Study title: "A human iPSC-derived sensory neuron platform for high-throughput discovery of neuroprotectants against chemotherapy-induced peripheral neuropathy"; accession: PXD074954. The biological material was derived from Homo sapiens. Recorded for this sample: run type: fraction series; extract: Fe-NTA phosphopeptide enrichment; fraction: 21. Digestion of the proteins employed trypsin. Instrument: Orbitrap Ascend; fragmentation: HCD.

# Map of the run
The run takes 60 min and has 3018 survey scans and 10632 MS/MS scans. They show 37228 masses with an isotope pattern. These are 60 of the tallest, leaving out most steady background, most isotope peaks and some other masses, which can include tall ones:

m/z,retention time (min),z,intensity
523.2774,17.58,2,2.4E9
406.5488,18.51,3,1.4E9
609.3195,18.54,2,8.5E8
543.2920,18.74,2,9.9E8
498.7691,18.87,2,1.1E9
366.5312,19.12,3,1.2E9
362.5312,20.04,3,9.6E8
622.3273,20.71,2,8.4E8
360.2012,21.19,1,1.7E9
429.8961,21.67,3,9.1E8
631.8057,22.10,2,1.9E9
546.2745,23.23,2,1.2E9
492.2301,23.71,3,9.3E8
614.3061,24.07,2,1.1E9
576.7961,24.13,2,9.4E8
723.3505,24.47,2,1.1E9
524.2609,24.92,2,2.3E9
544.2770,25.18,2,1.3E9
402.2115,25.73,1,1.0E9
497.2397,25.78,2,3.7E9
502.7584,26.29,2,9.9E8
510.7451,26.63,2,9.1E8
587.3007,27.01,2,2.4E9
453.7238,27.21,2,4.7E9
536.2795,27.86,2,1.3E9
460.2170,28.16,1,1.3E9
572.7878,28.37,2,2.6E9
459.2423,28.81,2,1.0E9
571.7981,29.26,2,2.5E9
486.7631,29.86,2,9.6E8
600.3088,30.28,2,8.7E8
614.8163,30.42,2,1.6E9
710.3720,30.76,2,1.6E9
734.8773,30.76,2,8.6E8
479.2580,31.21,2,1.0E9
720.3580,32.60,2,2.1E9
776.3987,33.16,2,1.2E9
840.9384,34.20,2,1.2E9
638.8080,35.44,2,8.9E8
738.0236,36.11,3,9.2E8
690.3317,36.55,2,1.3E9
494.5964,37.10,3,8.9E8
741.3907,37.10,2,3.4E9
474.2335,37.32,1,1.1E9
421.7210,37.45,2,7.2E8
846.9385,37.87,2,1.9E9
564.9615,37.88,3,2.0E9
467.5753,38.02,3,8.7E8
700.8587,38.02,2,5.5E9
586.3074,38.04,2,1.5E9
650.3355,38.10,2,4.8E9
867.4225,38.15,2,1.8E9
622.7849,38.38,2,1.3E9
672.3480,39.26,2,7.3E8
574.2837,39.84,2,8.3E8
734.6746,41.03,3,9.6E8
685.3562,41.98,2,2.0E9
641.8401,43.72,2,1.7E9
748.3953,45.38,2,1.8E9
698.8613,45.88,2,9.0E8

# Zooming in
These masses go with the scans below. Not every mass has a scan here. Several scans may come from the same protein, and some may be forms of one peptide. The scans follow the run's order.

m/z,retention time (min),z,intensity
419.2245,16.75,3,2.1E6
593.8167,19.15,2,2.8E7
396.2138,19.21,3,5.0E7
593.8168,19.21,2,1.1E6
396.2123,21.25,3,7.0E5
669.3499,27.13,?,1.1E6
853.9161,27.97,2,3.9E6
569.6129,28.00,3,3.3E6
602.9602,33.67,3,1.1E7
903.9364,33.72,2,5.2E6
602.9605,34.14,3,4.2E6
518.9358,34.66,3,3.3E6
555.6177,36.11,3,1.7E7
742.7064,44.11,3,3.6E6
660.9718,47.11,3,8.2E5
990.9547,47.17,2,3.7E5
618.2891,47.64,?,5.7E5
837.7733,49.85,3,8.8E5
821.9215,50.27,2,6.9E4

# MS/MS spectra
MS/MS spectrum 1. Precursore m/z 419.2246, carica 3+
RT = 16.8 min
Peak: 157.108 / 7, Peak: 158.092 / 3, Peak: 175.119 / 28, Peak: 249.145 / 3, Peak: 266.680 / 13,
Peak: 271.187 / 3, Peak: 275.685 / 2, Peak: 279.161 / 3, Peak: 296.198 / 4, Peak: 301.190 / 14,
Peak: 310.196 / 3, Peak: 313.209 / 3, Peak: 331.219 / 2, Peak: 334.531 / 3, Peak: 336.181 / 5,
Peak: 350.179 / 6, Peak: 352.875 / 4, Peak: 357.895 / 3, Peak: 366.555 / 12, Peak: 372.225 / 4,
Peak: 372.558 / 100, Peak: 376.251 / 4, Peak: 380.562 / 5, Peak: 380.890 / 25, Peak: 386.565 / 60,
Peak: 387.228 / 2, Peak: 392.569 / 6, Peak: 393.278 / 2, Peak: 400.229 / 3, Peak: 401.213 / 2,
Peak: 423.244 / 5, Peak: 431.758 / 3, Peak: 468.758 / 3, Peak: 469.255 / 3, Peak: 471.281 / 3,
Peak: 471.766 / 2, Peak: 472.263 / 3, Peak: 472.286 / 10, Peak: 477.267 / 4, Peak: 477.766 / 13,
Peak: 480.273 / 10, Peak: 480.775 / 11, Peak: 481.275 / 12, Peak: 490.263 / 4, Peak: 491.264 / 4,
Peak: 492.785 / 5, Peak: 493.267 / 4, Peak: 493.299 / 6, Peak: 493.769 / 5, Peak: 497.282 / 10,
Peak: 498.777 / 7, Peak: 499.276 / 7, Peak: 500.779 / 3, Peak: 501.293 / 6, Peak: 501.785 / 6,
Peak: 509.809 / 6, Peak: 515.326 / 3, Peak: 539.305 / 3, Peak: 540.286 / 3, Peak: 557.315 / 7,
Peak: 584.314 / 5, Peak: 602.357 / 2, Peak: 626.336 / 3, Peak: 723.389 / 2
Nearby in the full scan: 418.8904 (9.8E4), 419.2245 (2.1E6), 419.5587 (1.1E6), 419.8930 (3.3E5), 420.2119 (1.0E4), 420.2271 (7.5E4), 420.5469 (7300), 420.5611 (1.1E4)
Best hit: [TMTpro]-ARS[Phospho]PERR
Confidence: 99%
Source protein: Membrane-associated guanylate kinase, WW and PDZ domain-containing protein 1 (MAGI1, Q96QZ7)
Peak assignments: 157.108 y1-H2O, 158.092 y1-NH3, 175.119 y1, 266.680 b2++, 279.161 y4++, 301.190 b3-H3PO4++, 313.209 y2-H2O, 331.219 y2, 350.179 b3++, 376.251 b1, 386.565 prec-H3PO4+++, 515.326 b2-NH3, 539.305 y4-H2O, 540.286 y4-NH3, 557.315 y4, 626.336 y5-H3PO4

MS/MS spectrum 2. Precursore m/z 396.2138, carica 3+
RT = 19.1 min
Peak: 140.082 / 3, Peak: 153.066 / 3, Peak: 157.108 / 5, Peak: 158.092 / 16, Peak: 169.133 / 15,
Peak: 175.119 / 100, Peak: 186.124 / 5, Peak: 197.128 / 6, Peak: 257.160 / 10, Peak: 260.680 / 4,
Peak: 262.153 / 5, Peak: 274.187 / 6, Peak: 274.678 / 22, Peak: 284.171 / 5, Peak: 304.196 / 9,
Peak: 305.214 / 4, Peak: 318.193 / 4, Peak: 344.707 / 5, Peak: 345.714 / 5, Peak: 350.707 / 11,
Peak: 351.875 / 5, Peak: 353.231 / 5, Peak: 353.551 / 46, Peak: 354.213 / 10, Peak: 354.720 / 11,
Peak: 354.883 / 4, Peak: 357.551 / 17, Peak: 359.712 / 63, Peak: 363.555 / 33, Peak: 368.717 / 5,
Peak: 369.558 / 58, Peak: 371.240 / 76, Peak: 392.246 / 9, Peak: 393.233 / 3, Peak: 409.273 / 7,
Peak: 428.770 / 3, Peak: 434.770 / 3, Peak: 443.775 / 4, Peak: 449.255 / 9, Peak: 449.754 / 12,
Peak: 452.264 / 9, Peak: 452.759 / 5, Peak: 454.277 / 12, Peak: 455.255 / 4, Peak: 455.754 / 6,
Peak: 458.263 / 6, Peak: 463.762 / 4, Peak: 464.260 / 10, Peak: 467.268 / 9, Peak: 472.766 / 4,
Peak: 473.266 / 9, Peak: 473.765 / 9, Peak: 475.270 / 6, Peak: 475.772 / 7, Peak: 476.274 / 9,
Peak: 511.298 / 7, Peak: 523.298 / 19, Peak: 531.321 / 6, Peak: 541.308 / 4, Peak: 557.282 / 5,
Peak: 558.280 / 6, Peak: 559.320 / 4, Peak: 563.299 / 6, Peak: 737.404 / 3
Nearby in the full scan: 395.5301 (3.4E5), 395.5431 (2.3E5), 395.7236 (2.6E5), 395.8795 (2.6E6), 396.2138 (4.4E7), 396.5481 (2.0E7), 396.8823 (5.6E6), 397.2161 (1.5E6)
Best hit: [TMTpro]-SRST[Phospho]PVR
Confidence: 98%
Source protein: Apoptotic chromatin condensation inducer in the nucleus (ACIN1, Q9UKV3)
Peak assignments: 157.108 y1-H2O, 158.092 y1-NH3, 169.133 PV-CO internal, 175.119 y1, 186.124 y3++, 197.128 PV internal, 257.160 y2-NH3, 274.187 y2, 274.678 b2++, 305.214 cleaved tag, 318.193 b3++, 353.231 y3-H2O, 354.213 y3-NH3, 359.712 b4-H3PO4++, 363.555 prec-H3PO4+++, 371.240 y3, 392.246 b1, 454.277 y4-H3PO4, 531.321 b2-NH3, 541.308 y5-H3PO4

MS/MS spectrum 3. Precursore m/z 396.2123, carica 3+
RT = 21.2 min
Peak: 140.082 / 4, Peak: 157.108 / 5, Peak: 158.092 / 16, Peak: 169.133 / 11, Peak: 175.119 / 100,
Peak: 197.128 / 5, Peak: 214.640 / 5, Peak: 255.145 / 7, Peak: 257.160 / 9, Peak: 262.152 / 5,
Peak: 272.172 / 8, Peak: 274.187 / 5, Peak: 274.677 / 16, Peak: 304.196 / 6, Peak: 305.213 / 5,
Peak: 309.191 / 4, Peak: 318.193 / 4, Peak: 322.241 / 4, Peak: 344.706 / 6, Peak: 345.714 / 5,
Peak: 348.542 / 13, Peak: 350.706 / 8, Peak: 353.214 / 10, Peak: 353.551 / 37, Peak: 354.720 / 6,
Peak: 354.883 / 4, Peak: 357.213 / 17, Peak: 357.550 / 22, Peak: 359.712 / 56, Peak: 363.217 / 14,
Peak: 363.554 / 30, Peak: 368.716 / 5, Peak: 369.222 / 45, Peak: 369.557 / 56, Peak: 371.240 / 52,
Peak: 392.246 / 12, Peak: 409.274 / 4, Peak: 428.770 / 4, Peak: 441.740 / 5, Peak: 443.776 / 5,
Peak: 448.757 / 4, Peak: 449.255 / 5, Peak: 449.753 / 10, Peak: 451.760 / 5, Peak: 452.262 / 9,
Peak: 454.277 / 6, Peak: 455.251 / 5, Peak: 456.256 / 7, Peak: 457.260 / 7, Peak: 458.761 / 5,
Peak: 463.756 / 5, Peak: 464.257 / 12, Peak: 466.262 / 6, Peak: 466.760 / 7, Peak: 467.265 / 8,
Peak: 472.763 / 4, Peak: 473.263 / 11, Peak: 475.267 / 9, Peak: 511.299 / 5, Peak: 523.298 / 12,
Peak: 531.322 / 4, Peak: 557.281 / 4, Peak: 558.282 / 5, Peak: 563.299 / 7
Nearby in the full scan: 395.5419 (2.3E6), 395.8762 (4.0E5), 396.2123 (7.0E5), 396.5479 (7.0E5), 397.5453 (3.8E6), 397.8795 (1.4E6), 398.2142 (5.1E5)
Same precursor as scan 2, but 2 min later. Recurring here: that scan's b1, b2++, b3++, y1, y2 and y3.
Best hit: [TMTpro]-SRST[Phospho]PVR
Confidence: 95%
Source protein: Apoptotic chromatin condensation inducer in the nucleus (ACIN1, Q9UKV3)
Peak assignments: 157.108 y1-H2O, 158.092 y1-NH3, 175.119 y1, 257.160 y2-NH3, 274.187 y2, 274.677 b2++, 305.213 cleaved tag, 309.191 b3-H2O++, 318.193 b3++, 359.712 b4-H3PO4++, 363.554 prec-H3PO4+++, 371.240 y3, 392.246 b1, 454.277 y4-H3PO4, 531.322 b2-NH3

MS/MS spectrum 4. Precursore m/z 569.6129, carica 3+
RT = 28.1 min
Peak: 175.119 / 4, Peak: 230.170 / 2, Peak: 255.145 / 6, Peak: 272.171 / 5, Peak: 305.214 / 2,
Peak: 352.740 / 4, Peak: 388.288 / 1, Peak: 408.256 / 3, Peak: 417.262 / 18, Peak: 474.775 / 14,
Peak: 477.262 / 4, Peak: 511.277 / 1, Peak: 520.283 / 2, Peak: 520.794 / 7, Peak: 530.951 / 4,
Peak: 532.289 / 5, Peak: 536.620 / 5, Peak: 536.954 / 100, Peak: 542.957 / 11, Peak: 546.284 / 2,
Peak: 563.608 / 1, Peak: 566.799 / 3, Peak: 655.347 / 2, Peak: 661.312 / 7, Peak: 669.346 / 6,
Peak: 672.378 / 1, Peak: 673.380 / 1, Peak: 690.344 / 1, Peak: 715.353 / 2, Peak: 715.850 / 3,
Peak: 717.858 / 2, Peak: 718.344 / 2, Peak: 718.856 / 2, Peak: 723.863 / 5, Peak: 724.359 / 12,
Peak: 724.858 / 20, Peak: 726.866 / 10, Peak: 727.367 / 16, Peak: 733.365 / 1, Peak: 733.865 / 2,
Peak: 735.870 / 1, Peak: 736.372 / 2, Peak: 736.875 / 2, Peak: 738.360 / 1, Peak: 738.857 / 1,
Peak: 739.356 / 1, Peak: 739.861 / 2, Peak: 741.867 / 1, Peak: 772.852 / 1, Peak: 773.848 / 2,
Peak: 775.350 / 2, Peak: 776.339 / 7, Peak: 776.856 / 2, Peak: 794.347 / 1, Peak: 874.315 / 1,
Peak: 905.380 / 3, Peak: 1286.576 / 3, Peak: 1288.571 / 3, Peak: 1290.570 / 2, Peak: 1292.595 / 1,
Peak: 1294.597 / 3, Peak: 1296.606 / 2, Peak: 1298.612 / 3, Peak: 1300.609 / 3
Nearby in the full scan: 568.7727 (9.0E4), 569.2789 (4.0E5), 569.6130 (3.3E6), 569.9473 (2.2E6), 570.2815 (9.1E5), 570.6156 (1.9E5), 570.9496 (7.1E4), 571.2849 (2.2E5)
Best hit: [TMTpro]-GDS[Phospho]DDEK[TMTpro]PR
Confidence: 99%
Source protein: Apoptotic chromatin condensation inducer in the nucleus (ACIN1, Q9UKV3)
Peak assignments: 175.119 y1, 255.145 y2-NH3, 272.171 y2, 305.214 cleaved tag, 352.740 y3++, 408.256 y4-H2O++, 417.262 y4++, 474.775 y5++, 477.262 b2, 532.289 y6++, 536.954 prec-H3PO4+++, 546.284 b3-H3PO4, 563.608 prec-H2O+++, 566.799 y7-H3PO4++, 661.312 b4-H3PO4, 669.346 b7-H3PO4++, 776.339 b5-H3PO4, 874.315 b5, 905.380 b6-H3PO4

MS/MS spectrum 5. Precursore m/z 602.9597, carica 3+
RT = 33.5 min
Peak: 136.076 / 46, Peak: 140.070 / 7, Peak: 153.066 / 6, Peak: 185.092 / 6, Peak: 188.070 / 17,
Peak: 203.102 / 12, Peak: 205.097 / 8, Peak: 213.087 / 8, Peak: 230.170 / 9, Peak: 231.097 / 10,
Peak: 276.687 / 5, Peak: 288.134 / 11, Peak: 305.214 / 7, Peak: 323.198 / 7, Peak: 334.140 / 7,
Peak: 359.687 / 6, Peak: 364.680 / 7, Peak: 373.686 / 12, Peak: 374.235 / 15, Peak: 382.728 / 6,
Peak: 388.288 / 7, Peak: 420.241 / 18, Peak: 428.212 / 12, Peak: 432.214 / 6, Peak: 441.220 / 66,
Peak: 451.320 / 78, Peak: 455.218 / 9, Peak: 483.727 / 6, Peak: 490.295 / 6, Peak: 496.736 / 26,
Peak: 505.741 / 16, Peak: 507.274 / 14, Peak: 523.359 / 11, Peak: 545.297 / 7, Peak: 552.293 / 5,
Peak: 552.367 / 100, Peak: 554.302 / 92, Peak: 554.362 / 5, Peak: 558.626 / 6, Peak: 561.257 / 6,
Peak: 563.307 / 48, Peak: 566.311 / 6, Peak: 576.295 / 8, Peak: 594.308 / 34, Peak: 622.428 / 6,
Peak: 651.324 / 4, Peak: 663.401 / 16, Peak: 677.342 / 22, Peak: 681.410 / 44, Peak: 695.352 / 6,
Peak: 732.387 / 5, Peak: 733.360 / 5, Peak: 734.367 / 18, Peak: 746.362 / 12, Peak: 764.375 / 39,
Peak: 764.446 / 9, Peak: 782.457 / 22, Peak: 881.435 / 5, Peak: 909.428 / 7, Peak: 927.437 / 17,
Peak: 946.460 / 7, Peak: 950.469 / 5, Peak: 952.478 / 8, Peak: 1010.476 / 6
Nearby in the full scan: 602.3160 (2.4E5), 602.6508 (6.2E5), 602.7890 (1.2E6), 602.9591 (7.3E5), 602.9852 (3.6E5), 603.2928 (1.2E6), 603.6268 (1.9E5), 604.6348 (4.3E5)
Best hit: [TMTpro]-DSSTS[Phospho]YTETK[TMTpro]
Confidence: 90%
Source protein: Apoptotic chromatin condensation inducer in the nucleus (ACIN1, Q9UKV3)
Peak assignments: 136.076 imm Y, 203.102 TE-CO internal, 213.087 TE-H2O internal, 231.097 TE internal, 276.687 y2++, 305.214 cleaved tag, 382.728 y4-H2O++, 420.241 b1, 451.320 y1, 507.274 b2, 552.367 y2, 566.311 a3, 576.295 b3-H2O, 594.308 b3, 663.401 y3-H2O, 677.342 b4-H2O, 681.410 y3, 695.352 b4, 764.375 b5-H3PO4, 764.446 y4-H2O, 782.457 y4, 927.437 b6-H3PO4

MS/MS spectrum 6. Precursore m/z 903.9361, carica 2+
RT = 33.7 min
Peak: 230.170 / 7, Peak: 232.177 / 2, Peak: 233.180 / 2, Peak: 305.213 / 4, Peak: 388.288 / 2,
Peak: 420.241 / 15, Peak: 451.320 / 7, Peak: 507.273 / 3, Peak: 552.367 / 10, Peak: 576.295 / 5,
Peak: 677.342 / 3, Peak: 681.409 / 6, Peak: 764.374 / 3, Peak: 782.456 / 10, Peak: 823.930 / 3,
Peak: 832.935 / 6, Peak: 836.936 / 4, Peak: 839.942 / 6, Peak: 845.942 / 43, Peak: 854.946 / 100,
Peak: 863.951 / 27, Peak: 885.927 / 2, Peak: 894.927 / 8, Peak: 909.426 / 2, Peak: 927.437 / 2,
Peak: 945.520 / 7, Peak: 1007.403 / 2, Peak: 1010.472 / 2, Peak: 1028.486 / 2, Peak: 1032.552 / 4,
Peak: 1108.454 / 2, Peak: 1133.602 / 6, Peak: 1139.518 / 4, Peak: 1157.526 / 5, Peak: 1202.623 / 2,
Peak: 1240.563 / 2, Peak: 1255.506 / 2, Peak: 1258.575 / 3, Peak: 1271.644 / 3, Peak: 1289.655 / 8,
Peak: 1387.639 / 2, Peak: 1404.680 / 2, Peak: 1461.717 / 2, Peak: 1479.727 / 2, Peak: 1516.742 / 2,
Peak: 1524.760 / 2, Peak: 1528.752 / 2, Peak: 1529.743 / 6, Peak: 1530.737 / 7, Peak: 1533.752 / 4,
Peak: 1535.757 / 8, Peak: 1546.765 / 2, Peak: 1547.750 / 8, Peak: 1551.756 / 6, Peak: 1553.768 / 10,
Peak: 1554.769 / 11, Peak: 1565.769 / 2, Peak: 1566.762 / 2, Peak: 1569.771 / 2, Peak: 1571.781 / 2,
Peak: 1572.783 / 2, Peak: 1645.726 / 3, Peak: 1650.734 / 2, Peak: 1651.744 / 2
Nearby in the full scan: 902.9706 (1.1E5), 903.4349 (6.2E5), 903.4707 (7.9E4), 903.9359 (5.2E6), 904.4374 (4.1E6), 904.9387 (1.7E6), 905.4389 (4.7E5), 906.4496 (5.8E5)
Same neutral mass as scan 5, at another charge and at about the same time. A modification may sit on another residue here, which would move the fragments between the two sites. Shared peaks include that scan's b1, b2, y1, y2, y3 and y4.
Best hit: [TMTpro]-DSS[Phospho]TSYTETK[TMTpro]
Confidence: 98%
Source protein: Apoptotic chromatin condensation inducer in the nucleus (ACIN1, Q9UKV3)
Peak assignments: 305.213 cleaved tag, 420.241 b1, 451.320 y1, 507.273 b2, 552.367 y2, 576.295 b3-H3PO4, 677.342 b4-H3PO4, 681.409 y3, 764.374 b5-H3PO4, 782.456 y4, 854.946 prec-H3PO4++, 894.927 prec-H2O++, 927.437 b6-H3PO4, 945.520 y5, 1007.403 b6-H2O, 1028.486 b7-H3PO4, 1032.552 y6, 1108.454 b7-H2O, 1133.602 y7, 1157.526 b8-H3PO4, 1202.623 y8-H3PO4, 1255.506 b8, 1258.575 b9-H3PO4, 1289.655 y9-H3PO4, 1387.639 y9

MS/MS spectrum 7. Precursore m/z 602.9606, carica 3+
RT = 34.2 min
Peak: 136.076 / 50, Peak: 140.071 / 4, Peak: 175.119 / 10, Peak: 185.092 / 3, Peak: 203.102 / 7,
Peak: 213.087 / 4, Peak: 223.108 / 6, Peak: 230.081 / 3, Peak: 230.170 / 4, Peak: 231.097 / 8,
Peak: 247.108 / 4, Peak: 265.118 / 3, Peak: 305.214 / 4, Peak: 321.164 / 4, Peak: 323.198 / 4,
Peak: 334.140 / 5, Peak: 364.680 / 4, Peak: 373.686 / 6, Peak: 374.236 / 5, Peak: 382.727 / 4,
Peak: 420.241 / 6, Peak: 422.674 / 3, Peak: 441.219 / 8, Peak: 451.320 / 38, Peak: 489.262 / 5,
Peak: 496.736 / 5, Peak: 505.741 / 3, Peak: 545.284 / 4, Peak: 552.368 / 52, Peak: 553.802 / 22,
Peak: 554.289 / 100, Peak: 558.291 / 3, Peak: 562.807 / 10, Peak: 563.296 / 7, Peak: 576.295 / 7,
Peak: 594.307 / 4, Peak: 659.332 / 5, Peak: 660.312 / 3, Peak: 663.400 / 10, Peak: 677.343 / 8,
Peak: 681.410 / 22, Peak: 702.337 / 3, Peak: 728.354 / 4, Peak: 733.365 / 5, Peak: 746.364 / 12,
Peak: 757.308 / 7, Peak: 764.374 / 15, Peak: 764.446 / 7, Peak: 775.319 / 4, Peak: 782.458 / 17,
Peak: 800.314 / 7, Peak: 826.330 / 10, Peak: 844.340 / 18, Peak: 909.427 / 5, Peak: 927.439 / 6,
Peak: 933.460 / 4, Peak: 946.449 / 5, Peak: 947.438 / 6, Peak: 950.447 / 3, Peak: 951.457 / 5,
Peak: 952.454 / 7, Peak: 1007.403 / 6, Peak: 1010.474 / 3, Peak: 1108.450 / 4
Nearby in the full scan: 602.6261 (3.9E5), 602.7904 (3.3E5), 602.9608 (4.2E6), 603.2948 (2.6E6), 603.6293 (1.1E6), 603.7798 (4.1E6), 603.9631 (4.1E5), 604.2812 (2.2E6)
The same neutral mass as scan 6, in a different charge state and at about the same time. A modification may sit on another residue here, which would move the fragments between the two sites. Recurring here: scan 6's b1, y1, y2, y3 and y4.
Best hit: [TMTpro]-DS[Phospho]STSYTETK[TMTpro]
Confidence: 60%
Lower-ranked matches: [TMTpro]-DSST[Phospho]SYTETK[TMTpro], 25%; [TMTpro]-DSS[Phospho]TSYTETK[TMTpro], 10%
Source protein: Apoptotic chromatin condensation inducer in the nucleus (ACIN1, Q9UKV3)
Peak assignments (top candidate): 136.076 imm Y, 203.102 TE-CO internal, 213.087 TE-H2O internal, 231.097 TE internal, 247.108 YT-H2O internal, 265.118 YT internal, 305.214 cleaved tag, 382.727 y4-H2O++, 420.241 b1, 451.320 y1, 489.262 b2-H3PO4, 552.368 y2, 576.295 b3-H3PO4, 663.400 y3-H2O, 677.343 b4-H3PO4, 681.410 y3, 757.308 b4-H2O, 764.374 b5-H3PO4, 764.446 y4-H2O, 775.319 b4, 782.458 y4, 844.340 b5-H2O, 927.439 b6-H3PO4, 1007.403 b6-H2O, 1108.450 b7-H2O

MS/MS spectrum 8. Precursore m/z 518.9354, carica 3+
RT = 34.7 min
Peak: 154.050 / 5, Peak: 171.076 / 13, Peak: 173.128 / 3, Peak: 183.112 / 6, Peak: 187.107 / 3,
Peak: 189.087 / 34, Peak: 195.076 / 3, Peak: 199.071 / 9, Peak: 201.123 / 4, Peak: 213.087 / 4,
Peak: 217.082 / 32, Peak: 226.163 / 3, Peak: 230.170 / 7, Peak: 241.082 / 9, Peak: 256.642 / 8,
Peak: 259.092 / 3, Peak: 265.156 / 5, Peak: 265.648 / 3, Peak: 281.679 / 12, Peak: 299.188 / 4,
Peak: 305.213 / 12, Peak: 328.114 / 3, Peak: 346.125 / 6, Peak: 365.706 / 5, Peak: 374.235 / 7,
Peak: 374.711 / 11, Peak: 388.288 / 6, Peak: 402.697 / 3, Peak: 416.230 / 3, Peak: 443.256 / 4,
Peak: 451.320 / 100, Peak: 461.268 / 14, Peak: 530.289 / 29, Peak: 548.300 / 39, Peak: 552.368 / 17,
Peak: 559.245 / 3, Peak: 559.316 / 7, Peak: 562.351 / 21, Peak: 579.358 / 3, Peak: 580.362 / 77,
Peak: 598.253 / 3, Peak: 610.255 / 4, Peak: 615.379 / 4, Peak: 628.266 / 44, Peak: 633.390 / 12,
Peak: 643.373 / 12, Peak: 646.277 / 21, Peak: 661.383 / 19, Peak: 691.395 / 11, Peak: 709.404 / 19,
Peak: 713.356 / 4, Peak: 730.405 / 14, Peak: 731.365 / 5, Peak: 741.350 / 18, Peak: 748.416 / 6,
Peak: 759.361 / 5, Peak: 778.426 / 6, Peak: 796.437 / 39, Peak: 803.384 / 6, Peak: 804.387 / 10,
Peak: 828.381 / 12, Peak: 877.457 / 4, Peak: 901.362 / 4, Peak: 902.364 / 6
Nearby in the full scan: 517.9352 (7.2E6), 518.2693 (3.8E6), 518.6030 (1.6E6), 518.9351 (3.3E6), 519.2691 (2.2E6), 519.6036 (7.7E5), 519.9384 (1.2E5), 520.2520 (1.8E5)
Best hit: [TMTpro]-S[Phospho]SSISEEK[TMTpro]
Confidence: 85%
Lower-ranked matches: [TMTpro]-SS[Phospho]SISEEK[TMTpro], 10%
Source protein: Apoptotic chromatin condensation inducer in the nucleus (ACIN1, Q9UKV3)
Peak assignments (top candidate): 173.128 SI-CO internal, 183.112 SI-H2O internal, 189.087 SE-CO internal, 199.071 SE-H2O internal, 201.123 SI internal, 217.082 SE internal, 226.163 y1++, 241.082 EE-H2O internal, 259.092 EE internal, 281.679 y2-H2O++, 305.213 cleaved tag, 328.114 SEE-H2O internal, 346.125 SEE internal, 451.320 y1, 461.268 b2-H3PO4, 548.300 b3-H3PO4, 559.245 b2, 562.351 y2-H2O, 580.362 y2, 628.266 b3-H2O, 646.277 b3, 661.383 b4-H3PO4, 691.395 y3-H2O, 709.404 y3, 731.365 a4, 741.350 b4-H2O, 748.416 b5-H3PO4, 759.361 b4, 778.426 y4-H2O, 796.437 y4, 828.381 b5-H2O, 877.457 b6-H3PO4

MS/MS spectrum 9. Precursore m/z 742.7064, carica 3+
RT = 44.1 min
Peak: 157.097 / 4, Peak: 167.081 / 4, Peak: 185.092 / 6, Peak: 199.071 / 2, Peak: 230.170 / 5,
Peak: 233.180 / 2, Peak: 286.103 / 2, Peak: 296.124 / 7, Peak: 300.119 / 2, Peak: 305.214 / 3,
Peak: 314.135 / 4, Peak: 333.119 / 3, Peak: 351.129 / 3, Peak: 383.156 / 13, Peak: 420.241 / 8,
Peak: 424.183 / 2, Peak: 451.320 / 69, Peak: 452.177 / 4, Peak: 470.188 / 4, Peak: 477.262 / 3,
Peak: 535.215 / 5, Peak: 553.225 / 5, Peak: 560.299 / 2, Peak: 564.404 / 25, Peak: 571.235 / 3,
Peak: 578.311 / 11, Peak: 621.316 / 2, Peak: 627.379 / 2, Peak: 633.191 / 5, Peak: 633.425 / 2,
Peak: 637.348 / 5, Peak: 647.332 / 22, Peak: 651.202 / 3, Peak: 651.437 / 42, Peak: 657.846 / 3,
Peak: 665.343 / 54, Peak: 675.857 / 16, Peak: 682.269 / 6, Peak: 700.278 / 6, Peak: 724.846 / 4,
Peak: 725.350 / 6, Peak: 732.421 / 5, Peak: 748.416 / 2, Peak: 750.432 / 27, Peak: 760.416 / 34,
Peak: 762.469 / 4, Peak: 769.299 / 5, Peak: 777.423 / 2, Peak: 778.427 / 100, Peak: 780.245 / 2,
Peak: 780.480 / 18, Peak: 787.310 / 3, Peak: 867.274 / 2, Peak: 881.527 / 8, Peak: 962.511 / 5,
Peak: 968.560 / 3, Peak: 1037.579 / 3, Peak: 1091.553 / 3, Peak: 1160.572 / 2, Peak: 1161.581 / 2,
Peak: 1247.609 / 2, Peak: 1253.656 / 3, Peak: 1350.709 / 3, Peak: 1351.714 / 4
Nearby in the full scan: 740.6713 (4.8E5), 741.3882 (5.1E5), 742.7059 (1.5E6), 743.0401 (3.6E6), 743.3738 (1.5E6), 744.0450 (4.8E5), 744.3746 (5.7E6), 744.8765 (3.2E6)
Best hit: [TMTpro]-DGTSIPSES[Phospho]STESLK[TMTpro]
Confidence: 95%
Source protein: E3 ubiquitin-protein ligase DZIP3 (DZIP3, Q86Y13)
Peak assignments: 157.097 PS-CO internal, 167.081 PS-H2O internal, 185.092 PS internal, 296.124 PSE-H2O internal, 305.214 cleaved tag, 314.135 PSE internal, 420.241 b1, 451.320 y1, 477.262 b2, 560.299 b3-H2O, 564.404 y2, 578.311 b3, 633.425 y3-H2O, 637.348 a4, 647.332 b4-H2O, 651.437 y3, 665.343 b4, 675.857 y10-H3PO4++, 724.846 y10++, 725.350 y10++ isotope, 750.432 a5, 760.416 b5-H2O, 762.469 y4-H2O, 778.427 b5, 780.480 y4, 881.527 y5, 962.511 b7, 968.560 y6, 1037.579 y7-H3PO4, 1091.553 b8, 1160.572 b9-H3PO4, 1161.581 b9-H3PO4 isotope, 1247.609 b10-H3PO4, 1253.656 y9-H3PO4, 1350.709 y10-H3PO4, 1351.714 y10-H3PO4 isotope

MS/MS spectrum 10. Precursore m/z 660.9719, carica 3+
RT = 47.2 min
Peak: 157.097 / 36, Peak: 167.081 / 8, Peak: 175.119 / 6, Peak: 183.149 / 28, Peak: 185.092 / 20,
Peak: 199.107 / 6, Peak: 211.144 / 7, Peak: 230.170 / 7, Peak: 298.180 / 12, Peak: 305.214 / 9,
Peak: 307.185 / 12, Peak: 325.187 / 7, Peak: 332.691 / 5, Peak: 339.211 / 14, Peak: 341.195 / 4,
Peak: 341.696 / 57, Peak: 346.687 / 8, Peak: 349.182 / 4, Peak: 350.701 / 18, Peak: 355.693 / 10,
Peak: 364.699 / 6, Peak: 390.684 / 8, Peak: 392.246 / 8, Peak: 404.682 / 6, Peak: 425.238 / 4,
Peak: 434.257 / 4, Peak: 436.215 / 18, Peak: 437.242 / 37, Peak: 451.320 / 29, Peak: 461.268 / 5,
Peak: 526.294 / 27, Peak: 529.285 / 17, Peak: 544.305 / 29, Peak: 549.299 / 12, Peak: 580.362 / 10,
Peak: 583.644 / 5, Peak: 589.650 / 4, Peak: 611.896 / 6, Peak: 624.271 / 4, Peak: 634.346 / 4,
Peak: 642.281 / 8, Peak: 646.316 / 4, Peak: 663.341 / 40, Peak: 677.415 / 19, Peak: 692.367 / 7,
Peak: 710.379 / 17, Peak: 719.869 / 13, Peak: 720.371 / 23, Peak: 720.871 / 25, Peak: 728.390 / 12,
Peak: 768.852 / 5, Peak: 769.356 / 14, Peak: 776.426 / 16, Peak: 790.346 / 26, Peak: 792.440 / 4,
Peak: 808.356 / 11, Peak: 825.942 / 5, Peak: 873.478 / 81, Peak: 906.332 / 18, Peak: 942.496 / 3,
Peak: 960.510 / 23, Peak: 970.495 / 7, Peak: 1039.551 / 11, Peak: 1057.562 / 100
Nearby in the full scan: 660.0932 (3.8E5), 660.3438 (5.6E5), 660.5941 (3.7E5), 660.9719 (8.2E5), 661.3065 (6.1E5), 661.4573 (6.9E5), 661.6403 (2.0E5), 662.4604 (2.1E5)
Best hit: [TMTpro]-SS[Phospho]T[Phospho]PSPSPLNLSSSR
Confidence: 90%
Source protein: Zinc finger E-box-binding homeobox 1 (ZEB1, P37275)
Peak assignments: 157.097 PS-CO internal, 167.081 PS-H2O internal, 175.119 y1, 183.149 PL-CO internal, 185.092 PS internal, 211.144 PL internal, 305.214 cleaved tag, 325.187 PLN internal, 349.182 y3, 392.246 b1, 436.215 y4, 437.242 y8++, 461.268 b2-H3PO4, 529.285 y10++, 549.299 y5, 642.281 b3-H3PO4, 646.316 y6-NH3, 663.341 y6, 776.426 y7, 873.478 y8, 906.332 b5-H2O, 942.496 y9-H2O, 960.510 y9, 1039.551 y10-H2O, 1057.562 y10

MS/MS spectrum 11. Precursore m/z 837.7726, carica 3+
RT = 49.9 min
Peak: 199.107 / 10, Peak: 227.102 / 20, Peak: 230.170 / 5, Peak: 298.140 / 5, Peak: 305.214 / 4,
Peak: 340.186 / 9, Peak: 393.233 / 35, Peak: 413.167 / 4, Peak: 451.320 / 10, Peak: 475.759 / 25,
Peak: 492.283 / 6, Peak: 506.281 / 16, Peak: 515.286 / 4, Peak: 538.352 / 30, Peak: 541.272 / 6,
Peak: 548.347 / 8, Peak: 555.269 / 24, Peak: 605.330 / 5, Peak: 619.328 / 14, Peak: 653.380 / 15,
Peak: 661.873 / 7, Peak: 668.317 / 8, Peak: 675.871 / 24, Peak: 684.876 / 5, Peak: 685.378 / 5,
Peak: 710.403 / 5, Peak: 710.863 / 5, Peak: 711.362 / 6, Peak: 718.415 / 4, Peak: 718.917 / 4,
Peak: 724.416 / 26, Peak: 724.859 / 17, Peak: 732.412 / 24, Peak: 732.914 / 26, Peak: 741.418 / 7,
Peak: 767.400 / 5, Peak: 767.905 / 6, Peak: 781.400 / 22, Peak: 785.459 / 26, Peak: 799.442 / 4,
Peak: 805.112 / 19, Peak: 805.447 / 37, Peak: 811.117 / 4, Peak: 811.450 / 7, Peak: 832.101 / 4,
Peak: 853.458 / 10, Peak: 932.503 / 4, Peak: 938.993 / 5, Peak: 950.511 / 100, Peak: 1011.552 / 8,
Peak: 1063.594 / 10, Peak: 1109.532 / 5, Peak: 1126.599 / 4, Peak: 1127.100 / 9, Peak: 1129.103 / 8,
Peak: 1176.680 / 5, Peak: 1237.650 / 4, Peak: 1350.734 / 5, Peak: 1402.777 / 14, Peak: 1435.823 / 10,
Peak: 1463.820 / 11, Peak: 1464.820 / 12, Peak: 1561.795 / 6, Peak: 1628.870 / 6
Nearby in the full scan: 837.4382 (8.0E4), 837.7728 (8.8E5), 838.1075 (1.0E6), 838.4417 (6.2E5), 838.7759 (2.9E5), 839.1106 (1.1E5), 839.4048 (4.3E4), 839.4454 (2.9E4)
Best hit: [TMTpro]-SRPAS[Phospho]PEPELLPEADSK[TMTpro]
Confidence: 99%
Source protein: Isoform 2 of Kinesin-like protein KIF1A (KIF1A, Q12756-2) (or a close relative)
Peak assignments: 199.107 PE-CO internal, 227.102 PE internal, 298.140 PEA internal, 305.214 cleaved tag, 340.186 PEL internal, 393.233 b5-H3PO4++, 413.167 PEAD internal, 451.320 y1, 475.759 y6++, 506.281 b7-H3PO4++, 538.352 y2, 548.347 b2, 555.269 b7++, 619.328 b9-H3PO4++, 653.380 y3, 668.317 b9++, 675.871 b10-H3PO4++, 724.416 y4, 724.859 b10++, 732.412 b11-H3PO4++, 732.914 b11-H3PO4++ isotope, 781.400 b11++, 785.459 b5-H3PO4, 805.112 prec-H3PO4+++, 805.447 prec-H3PO4+++ isotope, 832.101 prec-NH3+++, 853.458 y5, 932.503 y6-H2O, 950.511 y6, 1011.552 b7-H3PO4, 1063.594 y7, 1109.532 b7, 1176.680 y8, 1237.650 b9-H3PO4, 1350.734 b10-H3PO4, 1402.777 y10, 1463.820 b11-H3PO4, 1464.820 b11-H3PO4 isotope, 1561.795 b11, 1628.870 y12

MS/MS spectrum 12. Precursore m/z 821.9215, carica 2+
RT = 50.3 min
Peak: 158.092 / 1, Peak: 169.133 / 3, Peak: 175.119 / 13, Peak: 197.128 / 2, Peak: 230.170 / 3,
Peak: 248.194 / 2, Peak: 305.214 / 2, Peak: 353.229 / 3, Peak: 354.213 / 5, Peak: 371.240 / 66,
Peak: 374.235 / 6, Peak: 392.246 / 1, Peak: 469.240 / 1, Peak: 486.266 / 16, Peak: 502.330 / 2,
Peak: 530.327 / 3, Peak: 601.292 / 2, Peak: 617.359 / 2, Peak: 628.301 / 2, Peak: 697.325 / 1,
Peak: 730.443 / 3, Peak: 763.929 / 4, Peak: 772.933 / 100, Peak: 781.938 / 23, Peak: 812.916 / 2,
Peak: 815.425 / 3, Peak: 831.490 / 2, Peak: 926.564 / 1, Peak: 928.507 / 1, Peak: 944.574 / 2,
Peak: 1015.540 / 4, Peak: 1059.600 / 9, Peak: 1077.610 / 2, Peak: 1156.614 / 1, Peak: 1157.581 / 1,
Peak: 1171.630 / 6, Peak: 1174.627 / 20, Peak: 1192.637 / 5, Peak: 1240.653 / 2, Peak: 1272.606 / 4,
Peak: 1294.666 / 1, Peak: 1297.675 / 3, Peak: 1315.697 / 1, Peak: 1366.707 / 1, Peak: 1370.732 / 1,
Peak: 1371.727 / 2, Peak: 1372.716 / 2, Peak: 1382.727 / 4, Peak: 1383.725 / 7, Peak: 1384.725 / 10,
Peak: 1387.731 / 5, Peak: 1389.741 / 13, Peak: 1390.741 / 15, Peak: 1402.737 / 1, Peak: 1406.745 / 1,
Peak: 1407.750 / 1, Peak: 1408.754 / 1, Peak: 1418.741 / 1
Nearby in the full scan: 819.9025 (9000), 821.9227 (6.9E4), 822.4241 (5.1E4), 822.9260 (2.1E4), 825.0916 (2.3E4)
Best hit: [TMTpro]-S[Phospho]GVSITIDDPVR
Confidence: 99%
Source protein: Apoptotic chromatin condensation inducer in the nucleus (ACIN1, Q9UKV3)
Peak assignments: 158.092 y1-NH3, 169.133 PV-CO internal, 175.119 y1, 197.128 PV internal, 305.214 cleaved tag, 353.229 y3-H2O, 354.213 y3-NH3, 371.240 y3, 469.240 y4-NH3, 486.266 y4, 530.327 b3-H3PO4, 601.292 y5, 617.359 b4-H3PO4, 628.301 b3, 697.325 b4-H2O, 730.443 b5-H3PO4, 772.933 prec-H3PO4++, 812.916 prec-H2O++, 815.425 y7, 831.490 b6-H3PO4, 928.507 y8, 944.574 b7-H3PO4, 1015.540 y9, 1059.600 b8-H3PO4, 1157.581 b8, 1171.630 y11, 1174.627 b9-H3PO4, 1272.606 b9

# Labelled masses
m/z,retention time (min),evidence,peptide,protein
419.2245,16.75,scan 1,[TMTpro]-ARS[Phospho]PERR,MAGI1
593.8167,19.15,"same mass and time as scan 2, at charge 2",[TMTpro]-SRST[Phospho]PVR,ACIN1
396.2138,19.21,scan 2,[TMTpro]-SRST[Phospho]PVR,ACIN1
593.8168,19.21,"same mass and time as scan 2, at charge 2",[TMTpro]-SRST[Phospho]PVR,ACIN1
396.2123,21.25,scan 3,[TMTpro]-SRST[Phospho]PVR,ACIN1
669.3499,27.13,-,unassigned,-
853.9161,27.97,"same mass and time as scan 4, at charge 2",[TMTpro]-GDS[Phospho]DDEK[TMTpro]PR,ACIN1
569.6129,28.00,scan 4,[TMTpro]-GDS[Phospho]DDEK[TMTpro]PR,ACIN1
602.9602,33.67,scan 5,[TMTpro]-DSSTS[Phospho]YTETK[TMTpro],ACIN1
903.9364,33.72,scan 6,[TMTpro]-DSS[Phospho]TSYTETK[TMTpro],ACIN1
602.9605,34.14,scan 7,[TMTpro]-DS[Phospho]STSYTETK[TMTpro] (site uncertain),ACIN1
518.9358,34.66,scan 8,[TMTpro]-S[Phospho]SSISEEK[TMTpro] (site uncertain),ACIN1
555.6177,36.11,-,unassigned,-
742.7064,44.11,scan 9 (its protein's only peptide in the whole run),[TMTpro]-DGTSIPSES[Phospho]STESLK[TMTpro],DZIP3 (rests on one peptide)
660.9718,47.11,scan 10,[TMTpro]-SS[Phospho]T[Phospho]PSPSPLNLSSSR,ZEB1
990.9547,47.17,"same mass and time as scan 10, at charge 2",[TMTpro]-SS[Phospho]T[Phospho]PSPSPLNLSSSR,ZEB1
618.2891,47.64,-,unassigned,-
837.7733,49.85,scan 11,[TMTpro]-SRPAS[Phospho]PEPELLPEADSK[TMTpro],KIF1A (or a close relative)
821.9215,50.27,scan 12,[TMTpro]-S[Phospho]GVSITIDDPVR,ACIN1

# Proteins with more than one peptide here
- Scans 2, 3, 4, 5, 6, 7, 8 and 12: 5 peptides of Apoptotic chromatin condensation inducer in the nucleus (ACIN1, Q9UKV3). These scans cover residues 206-222, 663-672, 987-998 and 1329-1335 of its 1341 residues.